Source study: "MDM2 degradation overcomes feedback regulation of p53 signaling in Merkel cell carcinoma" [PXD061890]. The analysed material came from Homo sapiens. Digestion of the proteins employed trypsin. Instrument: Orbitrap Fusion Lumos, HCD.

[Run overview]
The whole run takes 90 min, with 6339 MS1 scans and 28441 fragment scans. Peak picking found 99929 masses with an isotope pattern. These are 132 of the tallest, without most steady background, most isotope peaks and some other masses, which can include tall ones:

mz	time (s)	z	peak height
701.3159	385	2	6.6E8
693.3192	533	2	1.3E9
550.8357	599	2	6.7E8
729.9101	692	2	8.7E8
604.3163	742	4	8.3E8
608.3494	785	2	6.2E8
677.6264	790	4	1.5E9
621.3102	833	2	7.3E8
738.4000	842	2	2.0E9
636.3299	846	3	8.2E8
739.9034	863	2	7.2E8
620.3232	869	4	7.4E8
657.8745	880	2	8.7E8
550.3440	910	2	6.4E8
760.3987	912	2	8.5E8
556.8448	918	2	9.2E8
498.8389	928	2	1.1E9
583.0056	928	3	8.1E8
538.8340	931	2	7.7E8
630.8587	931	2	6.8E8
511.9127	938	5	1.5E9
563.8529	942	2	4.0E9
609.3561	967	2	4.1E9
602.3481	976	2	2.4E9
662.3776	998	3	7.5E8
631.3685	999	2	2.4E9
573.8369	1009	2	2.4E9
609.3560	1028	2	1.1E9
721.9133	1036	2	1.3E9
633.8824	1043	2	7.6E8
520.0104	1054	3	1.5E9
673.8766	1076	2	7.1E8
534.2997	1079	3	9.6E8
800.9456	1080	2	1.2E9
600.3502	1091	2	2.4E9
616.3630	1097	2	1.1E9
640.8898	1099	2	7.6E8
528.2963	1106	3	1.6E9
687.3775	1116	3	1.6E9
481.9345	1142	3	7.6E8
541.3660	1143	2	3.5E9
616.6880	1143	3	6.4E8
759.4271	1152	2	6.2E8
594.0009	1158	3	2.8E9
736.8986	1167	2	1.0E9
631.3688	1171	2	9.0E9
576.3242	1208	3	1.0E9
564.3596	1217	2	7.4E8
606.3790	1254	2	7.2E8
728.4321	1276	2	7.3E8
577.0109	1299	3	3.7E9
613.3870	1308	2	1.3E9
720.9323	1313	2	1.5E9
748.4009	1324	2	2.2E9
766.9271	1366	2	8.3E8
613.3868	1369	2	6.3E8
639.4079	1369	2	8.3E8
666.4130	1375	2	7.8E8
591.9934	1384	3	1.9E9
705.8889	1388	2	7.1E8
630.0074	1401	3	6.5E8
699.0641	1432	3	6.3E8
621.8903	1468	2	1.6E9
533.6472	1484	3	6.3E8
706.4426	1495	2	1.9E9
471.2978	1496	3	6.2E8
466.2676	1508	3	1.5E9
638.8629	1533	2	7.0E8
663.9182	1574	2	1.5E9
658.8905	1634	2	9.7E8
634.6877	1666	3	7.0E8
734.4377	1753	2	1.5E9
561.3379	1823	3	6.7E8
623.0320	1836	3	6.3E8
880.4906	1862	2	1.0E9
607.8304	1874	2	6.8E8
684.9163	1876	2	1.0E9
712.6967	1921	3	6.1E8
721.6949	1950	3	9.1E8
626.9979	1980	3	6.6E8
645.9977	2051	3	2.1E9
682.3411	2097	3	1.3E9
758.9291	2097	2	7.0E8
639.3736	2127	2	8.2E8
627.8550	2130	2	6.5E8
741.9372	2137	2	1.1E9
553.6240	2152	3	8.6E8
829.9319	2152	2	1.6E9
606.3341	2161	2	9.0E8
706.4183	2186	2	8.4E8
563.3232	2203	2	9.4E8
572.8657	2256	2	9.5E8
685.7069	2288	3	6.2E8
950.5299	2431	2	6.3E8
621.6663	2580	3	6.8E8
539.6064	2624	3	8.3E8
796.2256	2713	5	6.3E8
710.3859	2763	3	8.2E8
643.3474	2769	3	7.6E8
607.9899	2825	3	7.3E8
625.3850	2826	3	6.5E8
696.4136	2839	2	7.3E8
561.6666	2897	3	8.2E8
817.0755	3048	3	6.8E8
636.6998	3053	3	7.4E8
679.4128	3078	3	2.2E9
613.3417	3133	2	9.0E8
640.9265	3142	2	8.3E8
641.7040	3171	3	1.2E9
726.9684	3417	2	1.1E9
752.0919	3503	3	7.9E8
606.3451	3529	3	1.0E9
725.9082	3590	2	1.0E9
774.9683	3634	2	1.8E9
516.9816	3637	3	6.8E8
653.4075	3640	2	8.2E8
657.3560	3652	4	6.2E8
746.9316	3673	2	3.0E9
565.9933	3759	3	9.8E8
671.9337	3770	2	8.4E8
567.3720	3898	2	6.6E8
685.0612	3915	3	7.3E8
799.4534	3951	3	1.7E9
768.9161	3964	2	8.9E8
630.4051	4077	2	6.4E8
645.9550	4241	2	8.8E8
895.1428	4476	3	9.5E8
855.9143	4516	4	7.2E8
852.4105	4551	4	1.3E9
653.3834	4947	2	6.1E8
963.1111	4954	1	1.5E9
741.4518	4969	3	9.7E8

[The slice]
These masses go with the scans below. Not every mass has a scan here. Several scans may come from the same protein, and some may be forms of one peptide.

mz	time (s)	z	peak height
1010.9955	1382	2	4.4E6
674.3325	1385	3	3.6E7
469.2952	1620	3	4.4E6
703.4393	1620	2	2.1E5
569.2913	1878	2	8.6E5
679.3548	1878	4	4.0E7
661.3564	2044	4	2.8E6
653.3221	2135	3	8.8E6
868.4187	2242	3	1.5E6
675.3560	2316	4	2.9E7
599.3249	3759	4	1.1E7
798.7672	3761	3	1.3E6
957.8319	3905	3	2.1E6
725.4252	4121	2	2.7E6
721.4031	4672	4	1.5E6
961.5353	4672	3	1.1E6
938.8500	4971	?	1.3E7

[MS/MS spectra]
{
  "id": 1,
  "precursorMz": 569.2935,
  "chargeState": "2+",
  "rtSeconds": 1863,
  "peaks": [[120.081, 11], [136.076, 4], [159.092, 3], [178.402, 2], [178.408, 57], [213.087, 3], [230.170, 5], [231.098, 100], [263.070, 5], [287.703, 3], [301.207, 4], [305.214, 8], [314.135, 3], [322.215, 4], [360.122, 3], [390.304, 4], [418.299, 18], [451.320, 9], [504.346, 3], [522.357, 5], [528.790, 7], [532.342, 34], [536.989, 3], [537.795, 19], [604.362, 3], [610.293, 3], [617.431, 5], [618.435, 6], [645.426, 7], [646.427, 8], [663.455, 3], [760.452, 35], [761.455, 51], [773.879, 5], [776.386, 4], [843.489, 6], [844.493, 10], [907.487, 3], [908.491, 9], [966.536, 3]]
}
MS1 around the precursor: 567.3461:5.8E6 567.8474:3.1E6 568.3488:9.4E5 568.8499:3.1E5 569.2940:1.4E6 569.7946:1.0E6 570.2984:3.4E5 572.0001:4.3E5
Explained peaks: 231.098 is y2, 418.299 is b1, 532.342 is b2, 645.426 is b3, 760.452 is b4, 907.487 is b5, 213.087 is y2-H2O, 314.135 is y3-CH4SO, 360.122 is y3-H2O, 843.489 is b5-CH4SO, 390.304 is a1, 504.346 is a2, 617.431 is a3, 263.070 is int DM(+15.99), 305.214 is tag ion
Best match: (+304.21)-LNIDM(+15.99)PD
Conf.: 0.99
Source protein: Transmembrane protein 185B (TMEM185B, Q9H7F4)

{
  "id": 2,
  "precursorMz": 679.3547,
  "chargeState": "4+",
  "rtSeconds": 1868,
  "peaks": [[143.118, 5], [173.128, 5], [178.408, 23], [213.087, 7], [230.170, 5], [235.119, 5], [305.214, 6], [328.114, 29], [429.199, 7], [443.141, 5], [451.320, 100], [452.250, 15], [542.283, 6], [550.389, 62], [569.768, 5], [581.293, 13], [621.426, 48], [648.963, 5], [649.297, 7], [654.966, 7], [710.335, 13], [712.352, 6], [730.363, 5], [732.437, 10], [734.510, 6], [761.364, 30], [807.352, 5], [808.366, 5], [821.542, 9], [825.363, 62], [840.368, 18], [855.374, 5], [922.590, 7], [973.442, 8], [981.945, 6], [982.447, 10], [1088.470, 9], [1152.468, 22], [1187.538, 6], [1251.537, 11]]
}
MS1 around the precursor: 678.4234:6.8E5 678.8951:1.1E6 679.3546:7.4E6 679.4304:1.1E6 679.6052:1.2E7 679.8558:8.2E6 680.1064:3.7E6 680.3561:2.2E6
Explained peaks: 451.320 is y1, 550.389 is y2, 621.426 is y3, 734.510 is y4, 821.542 is y5, 922.590 is y6, 732.437 is y11++, 452.250 is b1, 581.293 is b2, 710.335 is b3, 825.363 is b4, 1152.468 is b7, 1251.537 is b8, 840.368 is b12++, 761.364 is b4-CH4SO, 807.352 is b4-H2O, 973.442 is b6-CH4SO, 1088.470 is b7-CH4SO, 1187.538 is b8-CH4SO, 981.945 is b15-H2O++, 213.087 is int DP, 235.119 is int PH, 328.114 is int DPD, 429.199 is int PHGH, 443.141 is int DPDD, 542.283 is int PHGHI, 305.214 is tag ion, 982.447 is b15-H2O++ iso1
Best match: (+304.21)-M(+15.99)EEDPDDVPHGHITSLAVK(+304.21)
Conf.: 0.99
Source protein: N-alpha-acetyltransferase 10 (NAA10, P41227)

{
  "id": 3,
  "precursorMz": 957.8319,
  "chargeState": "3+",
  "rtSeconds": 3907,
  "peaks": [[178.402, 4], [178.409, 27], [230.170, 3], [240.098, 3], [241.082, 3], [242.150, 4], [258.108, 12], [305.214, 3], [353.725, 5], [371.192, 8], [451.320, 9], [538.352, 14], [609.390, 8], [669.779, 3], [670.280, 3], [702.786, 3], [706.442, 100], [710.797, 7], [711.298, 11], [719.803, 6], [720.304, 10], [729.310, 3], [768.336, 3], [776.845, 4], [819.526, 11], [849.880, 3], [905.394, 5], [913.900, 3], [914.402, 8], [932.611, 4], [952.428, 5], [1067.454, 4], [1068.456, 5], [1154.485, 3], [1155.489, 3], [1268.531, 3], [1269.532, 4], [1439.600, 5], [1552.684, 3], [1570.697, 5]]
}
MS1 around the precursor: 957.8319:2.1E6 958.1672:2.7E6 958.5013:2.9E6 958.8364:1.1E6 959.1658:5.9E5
Explained peaks: 451.320 is y1, 538.352 is y2, 609.390 is y3, 706.442 is y4, 353.725 is y4++, 819.526 is y5, 932.611 is y6, 952.428 is b9, 1067.454 is b10, 1154.485 is b11, 1268.531 is b12, 913.900 is b17++, 719.803 is b14-H2O++, 905.394 is b17-NH3++, 240.098 is int QE-H2O, 242.150 is int IQ, 258.108 is int QE, 371.192 is int IQE, 305.214 is tag ion, 720.304 is b14-H2O++ iso1, 1068.456 is b10 iso1, 1155.489 is b11 iso1, 1269.532 is b12 iso1
Best match: NGPGFHNDIDSNSTIQEILIPASK(+304.21)
Conf.: 0.90
Source protein: Far upstream element-binding protein 3 (FUBP3, Q96I24)

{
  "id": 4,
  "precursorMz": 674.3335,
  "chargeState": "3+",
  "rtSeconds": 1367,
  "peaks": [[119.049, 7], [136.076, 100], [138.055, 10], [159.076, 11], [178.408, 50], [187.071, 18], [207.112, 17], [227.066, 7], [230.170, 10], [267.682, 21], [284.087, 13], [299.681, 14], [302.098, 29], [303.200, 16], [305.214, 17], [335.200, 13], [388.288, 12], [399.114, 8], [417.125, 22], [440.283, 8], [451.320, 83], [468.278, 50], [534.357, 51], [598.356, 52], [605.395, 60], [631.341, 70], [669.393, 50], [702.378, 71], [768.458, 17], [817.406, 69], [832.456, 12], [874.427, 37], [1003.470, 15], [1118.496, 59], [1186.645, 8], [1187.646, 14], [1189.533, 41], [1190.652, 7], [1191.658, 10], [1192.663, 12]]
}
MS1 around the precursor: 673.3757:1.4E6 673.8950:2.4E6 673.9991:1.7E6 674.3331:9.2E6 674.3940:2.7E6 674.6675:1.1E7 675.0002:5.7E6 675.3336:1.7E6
Explained peaks: 451.320 is y1, 598.356 is y2, 299.681 is y2++, 669.393 is y3, 335.200 is y3++, 832.456 is y4, 468.278 is b1, 631.341 is b2, 702.378 is b3, 817.406 is b4, 874.427 is b5, 1003.470 is b6, 1118.496 is b7, 1189.533 is b8, 534.357 is y2-CH4SO, 267.682 is y2-CH4SO++, 605.395 is y3-CH4SO, 303.200 is y3-CH4SO++, 768.458 is y4-CH4SO, 440.283 is a1, 159.076 is int AD-CO, 187.071 is int AD, 284.087 is int DGE-H2O, 302.098 is int DGE, 417.125 is int DGED, 136.076 is imm Y, 305.214 is tag ion
Best match: (+304.21)-YYADGEDAYAM(+15.99)K(+304.21)
Conf.: 0.99
Source protein: N-alpha-acetyltransferase 10 (NAA10, P41227) (or a close relative)

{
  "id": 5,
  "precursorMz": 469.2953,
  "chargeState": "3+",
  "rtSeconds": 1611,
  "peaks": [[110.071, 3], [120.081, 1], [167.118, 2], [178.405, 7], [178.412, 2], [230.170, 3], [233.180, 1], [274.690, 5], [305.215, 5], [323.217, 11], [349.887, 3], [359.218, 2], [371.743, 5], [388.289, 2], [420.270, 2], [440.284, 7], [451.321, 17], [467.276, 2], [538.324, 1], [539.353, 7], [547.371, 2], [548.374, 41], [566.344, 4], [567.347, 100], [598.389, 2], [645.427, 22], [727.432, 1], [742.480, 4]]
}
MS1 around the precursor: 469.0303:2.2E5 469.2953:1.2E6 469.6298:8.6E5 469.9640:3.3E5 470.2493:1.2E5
Explained peaks: 451.321 is y1, 548.374 is y2, 274.690 is y2++, 645.427 is y3, 323.217 is y3++, 742.480 is y4, 371.743 is y4++, 420.270 is y5++, 567.347 is b2, 440.284 is a1, 539.353 is a2, 305.215 is tag ion
Best match: (+304.21)-YVPPPPK(+304.21)
Conf.: 0.99
Source protein: Transmembrane protein 185B (TMEM185B, Q9H7F4)

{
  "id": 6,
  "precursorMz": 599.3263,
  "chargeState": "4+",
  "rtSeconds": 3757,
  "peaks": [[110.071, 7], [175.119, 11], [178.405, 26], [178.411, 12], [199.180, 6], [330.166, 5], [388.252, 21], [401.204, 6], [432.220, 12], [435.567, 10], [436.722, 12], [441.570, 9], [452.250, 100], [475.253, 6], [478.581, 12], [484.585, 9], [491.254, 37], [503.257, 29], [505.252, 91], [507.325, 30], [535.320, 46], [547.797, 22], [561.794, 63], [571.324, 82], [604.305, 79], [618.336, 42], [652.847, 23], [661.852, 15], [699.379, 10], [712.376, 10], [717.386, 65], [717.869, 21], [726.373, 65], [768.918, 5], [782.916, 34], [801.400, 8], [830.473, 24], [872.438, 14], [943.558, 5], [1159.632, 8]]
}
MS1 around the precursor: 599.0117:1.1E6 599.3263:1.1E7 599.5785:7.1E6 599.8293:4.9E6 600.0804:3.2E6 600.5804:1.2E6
Explained peaks: 175.119 is y1, 432.220 is y3, 503.257 is y4, 604.305 is y5, 717.386 is y6, 830.473 is y7, 943.558 is y8, 1159.632 is y10, 801.400 is b4, 401.204 is b4++, 872.438 is b5, 436.722 is b5++, 505.252 is b6++, 561.794 is b7++, 618.336 is b8++, 661.852 is b9++, 441.570 is b9+++, 726.373 is b10++, 484.585 is b10+++, 782.916 is b11++, 699.379 is y6-H2O, 652.847 is b9-H2O++, 330.166 is int ISE, 110.071 is imm H
Best match: (+304.21)-C(+57.02)QHAAHIISELILTAQER
Conf.: 0.99
Source protein: Far upstream element-binding protein 3 (FUBP3, Q96I24)

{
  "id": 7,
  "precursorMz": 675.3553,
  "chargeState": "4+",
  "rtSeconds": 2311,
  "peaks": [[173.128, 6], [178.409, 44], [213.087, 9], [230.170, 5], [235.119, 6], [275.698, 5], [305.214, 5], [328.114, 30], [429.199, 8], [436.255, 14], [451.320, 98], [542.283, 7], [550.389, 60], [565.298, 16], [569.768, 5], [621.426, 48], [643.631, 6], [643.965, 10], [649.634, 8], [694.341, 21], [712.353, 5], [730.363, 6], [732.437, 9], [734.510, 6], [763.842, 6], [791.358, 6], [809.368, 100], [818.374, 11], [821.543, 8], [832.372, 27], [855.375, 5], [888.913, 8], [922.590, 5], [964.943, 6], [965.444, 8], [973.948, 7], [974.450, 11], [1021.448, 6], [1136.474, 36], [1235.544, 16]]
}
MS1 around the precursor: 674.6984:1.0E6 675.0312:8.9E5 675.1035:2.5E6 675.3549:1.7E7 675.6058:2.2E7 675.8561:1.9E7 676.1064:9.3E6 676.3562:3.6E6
Compared with scan 2, this peptide measures about 16.00 Da lighter. Shared peaks include that scan's y1, y2, y3, y4, y5, y6 and y11++. Shifted by that mass: scan 2's b1 to 436.255, b2 to 565.298, b3 to 694.341, b4 to 809.368, b7 to 1136.474.
Explained peaks: 451.320 is y1, 550.389 is y2, 275.698 is y2++, 621.426 is y3, 734.510 is y4, 821.543 is y5, 922.590 is y6, 732.437 is y11++, 436.255 is b1, 565.298 is b2, 694.341 is b3, 809.368 is b4, 1021.448 is b6, 1136.474 is b7, 1235.544 is b8, 763.842 is b11++, 832.372 is b12++, 888.913 is b13++, 791.358 is b4-H2O, 973.948 is b15-H2O++, 213.087 is int DP, 235.119 is int PH, 328.114 is int DPD, 429.199 is int PHGH, 542.283 is int PHGHI, 305.214 is tag ion, 974.450 is b15-H2O++ iso1
Best match: (+304.21)-MEEDPDDVPHGHITSLAVK(+304.21)
Conf.: 0.99
Source protein: N-alpha-acetyltransferase 10 (NAA10, P41227)

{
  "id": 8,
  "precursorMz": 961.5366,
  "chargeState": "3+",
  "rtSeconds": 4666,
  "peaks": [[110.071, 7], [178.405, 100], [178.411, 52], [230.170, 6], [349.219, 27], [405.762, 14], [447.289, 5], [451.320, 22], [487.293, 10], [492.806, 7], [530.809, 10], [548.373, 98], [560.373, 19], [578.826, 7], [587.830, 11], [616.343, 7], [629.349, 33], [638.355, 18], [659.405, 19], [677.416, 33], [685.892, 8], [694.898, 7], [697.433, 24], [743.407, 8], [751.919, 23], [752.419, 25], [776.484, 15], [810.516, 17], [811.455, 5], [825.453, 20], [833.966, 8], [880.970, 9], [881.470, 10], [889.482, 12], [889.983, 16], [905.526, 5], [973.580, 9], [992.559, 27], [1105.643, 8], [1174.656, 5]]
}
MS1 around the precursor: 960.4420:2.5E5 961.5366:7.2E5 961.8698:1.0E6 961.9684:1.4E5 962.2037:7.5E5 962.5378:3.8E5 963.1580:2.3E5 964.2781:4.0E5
Explained peaks: 451.320 is y1, 548.373 is y2, 677.416 is y3, 776.484 is y4, 905.526 is y5, 992.559 is y6, 1105.643 is y7, 447.289 is b2, 560.373 is b3, 697.433 is b4, 349.219 is b4++, 810.516 is b5, 405.762 is b5++, 973.580 is b6, 487.293 is b6++, 530.809 is b7++, 1174.656 is b8, 587.830 is b8++, 638.355 is b9++, 694.898 is b10++, 751.919 is b11++, 825.453 is b12++, 889.482 is b13++, 659.405 is y3-H2O, 578.826 is b8-H2O++, 629.349 is b9-H2O++, 685.892 is b10-H2O++, 743.407 is b11-NH3++, 880.970 is b13-NH3++, 110.071 is imm H, 752.419 is b11++ iso1, 881.470 is b13-NH3++ iso1, 889.983 is b13++ iso1
Best match: (+304.21)-AALHLYSNTLNFQISEVEPK(+304.21)
Conf.: 0.99
Source protein: N-alpha-acetyltransferase 10 (NAA10, P41227)

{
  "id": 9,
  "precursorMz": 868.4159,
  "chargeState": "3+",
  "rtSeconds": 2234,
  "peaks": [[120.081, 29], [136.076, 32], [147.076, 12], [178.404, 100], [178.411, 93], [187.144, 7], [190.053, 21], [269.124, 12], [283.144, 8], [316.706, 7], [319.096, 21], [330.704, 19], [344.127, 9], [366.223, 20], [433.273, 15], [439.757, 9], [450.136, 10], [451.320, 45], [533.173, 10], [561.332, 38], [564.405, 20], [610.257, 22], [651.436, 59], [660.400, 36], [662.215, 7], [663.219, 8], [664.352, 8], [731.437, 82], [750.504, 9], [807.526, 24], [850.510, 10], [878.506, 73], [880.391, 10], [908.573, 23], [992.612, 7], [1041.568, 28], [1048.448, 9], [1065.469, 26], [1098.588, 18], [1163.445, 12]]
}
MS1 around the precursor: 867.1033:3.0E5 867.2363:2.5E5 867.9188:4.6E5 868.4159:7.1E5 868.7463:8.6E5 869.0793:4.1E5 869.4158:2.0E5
Explained peaks: 147.076 is y1, 1163.445 is y10, 433.273 is b1, 561.332 is b2, 660.400 is b3, 731.437 is b4, 878.506 is b5, 1041.568 is b6, 1098.588 is b7, 610.257 is y5-H3PO4, 880.391 is y8-H3PO4, 1065.469 is y10-H3PO4, 850.510 is a5, 120.081 is imm F, 136.076 is imm Y
Best match: (+304.21)-QQVAFYGQTLGQAQAHS(+79.97)QEQ
Conf.: 0.95
Source protein: Far upstream element-binding protein 3 (FUBP3, Q96I24)

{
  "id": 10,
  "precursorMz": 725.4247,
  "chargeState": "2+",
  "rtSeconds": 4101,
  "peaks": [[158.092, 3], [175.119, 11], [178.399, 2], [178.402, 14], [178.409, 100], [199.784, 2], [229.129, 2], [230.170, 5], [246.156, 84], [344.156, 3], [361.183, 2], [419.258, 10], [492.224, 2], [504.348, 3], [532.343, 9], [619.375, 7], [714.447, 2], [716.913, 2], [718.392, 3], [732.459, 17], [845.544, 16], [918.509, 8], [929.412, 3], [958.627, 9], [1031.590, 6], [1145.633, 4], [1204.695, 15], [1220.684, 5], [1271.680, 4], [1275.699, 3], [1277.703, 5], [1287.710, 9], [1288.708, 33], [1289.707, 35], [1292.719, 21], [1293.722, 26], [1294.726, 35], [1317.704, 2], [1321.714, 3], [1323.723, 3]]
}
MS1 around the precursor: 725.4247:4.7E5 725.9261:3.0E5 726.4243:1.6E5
Explained peaks: 175.119 is y1, 246.156 is y2, 361.183 is y3, 492.224 is y4, 718.392 is y6, 918.509 is y8, 1031.590 is y9, 419.258 is b1, 532.343 is b2, 619.375 is b3, 732.459 is b4, 845.544 is b5, 958.627 is b6, 1204.695 is b8, 158.092 is y1-NH3, 229.129 is y2-NH3, 344.156 is y3-NH3, 714.447 is b4-H2O, 504.348 is a2, 716.913 is precursor-NH3++
Best match: (+304.21)-NISLIIMDAR
Conf.: 0.99
Source protein: Ubiquitin carboxyl-terminal hydrolase 8 (USP8, P40818)

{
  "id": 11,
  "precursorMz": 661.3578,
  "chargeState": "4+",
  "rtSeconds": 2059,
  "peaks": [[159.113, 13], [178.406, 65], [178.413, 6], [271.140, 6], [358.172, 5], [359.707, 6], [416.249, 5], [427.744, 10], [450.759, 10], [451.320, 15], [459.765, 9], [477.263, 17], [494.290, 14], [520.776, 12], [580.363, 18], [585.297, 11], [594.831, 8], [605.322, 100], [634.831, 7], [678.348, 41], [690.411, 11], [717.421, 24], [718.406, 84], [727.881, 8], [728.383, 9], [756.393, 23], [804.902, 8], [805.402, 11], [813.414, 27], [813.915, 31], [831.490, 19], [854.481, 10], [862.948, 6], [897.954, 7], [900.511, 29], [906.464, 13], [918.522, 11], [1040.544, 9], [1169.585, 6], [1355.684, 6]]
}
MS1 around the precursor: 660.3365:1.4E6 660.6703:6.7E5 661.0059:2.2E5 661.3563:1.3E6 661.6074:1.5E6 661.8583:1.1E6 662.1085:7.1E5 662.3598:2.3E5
Explained peaks: 451.320 is y1, 580.363 is y2, 717.421 is y3, 854.481 is y4, 427.744 is y4++, 1040.544 is y6, 520.776 is y6++, 1169.585 is y7, 585.297 is y7++, 634.831 is y8++, 1355.684 is y9, 678.348 is y9++, 727.881 is y10++, 756.393 is y11++, 813.414 is y12++, 862.948 is y13++, 906.464 is y14++, 477.263 is b2, 605.322 is b3, 718.406 is b4, 831.490 is b5, 918.522 is b6, 804.902 is y12-NH3++, 897.954 is y14-NH3++, 900.511 is b6-H2O, 690.411 is a4, 271.140 is int VNG, 358.172 is int SVNG, 728.383 is y10++ iso1, 805.402 is y12-NH3++ iso1, 813.915 is y12++ iso1
Best match: (+304.21)-GDQLLSVNGVSVEGEHHEK(+304.21)
Conf.: 0.99
Source protein: Protein lin-7 homolog A (LIN7A, O14910) (or a close relative)

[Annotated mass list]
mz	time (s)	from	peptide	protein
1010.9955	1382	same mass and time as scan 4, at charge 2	(+304.21)-YYADGEDAYAM(+15.99)K(+304.21)	NAA10 (or a close relative)
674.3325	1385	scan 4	(+304.21)-YYADGEDAYAM(+15.99)K(+304.21)	NAA10 (or a close relative)
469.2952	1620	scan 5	(+304.21)-YVPPPPK(+304.21)	TMEM185B
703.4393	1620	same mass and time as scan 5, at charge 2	(+304.21)-YVPPPPK(+304.21)	TMEM185B
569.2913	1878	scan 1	(+304.21)-LNIDM(+15.99)PD	TMEM185B
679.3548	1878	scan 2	(+304.21)-M(+15.99)EEDPDDVPHGHITSLAVK(+304.21)	NAA10
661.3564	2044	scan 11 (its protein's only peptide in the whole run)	(+304.21)-GDQLLSVNGVSVEGEHHEK(+304.21)	LIN7A (or a close relative) (rests on one peptide)
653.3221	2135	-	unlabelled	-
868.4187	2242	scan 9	(+304.21)-QQVAFYGQTLGQAQAHS(+79.97)QEQ	FUBP3
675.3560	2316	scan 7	(+304.21)-MEEDPDDVPHGHITSLAVK(+304.21)	NAA10
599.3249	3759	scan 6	(+304.21)-C(+57.02)QHAAHIISELILTAQER	FUBP3
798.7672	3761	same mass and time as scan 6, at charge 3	(+304.21)-C(+57.02)QHAAHIISELILTAQER	FUBP3
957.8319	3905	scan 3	NGPGFHNDIDSNSTIQEILIPASK(+304.21)	FUBP3
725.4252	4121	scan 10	(+304.21)-NISLIIMDAR	USP8
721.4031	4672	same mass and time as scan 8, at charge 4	(+304.21)-AALHLYSNTLNFQISEVEPK(+304.21)	NAA10
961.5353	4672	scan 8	(+304.21)-AALHLYSNTLNFQISEVEPK(+304.21)	NAA10
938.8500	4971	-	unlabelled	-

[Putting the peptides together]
- Scans 1 and 5: 2 peptides of Transmembrane protein 185B (TMEM185B, Q9H7F4). These scans cover residues 337-350 of its 350 residues.
- Scans 2, 4, 7 and 8: 3 peptides of N-alpha-acetyltransferase 10 (NAA10, P41227). These scans cover residues 60-78 and 117-148 of its 235 residues. 1 of the peptides could also come from a close relative.
- Scans 3, 6 and 9: 3 peptides of Far upstream element-binding protein 3 (FUBP3, Q96I24). These scans cover residues 150-173, 310-327 and 553-572 of its 572 residues.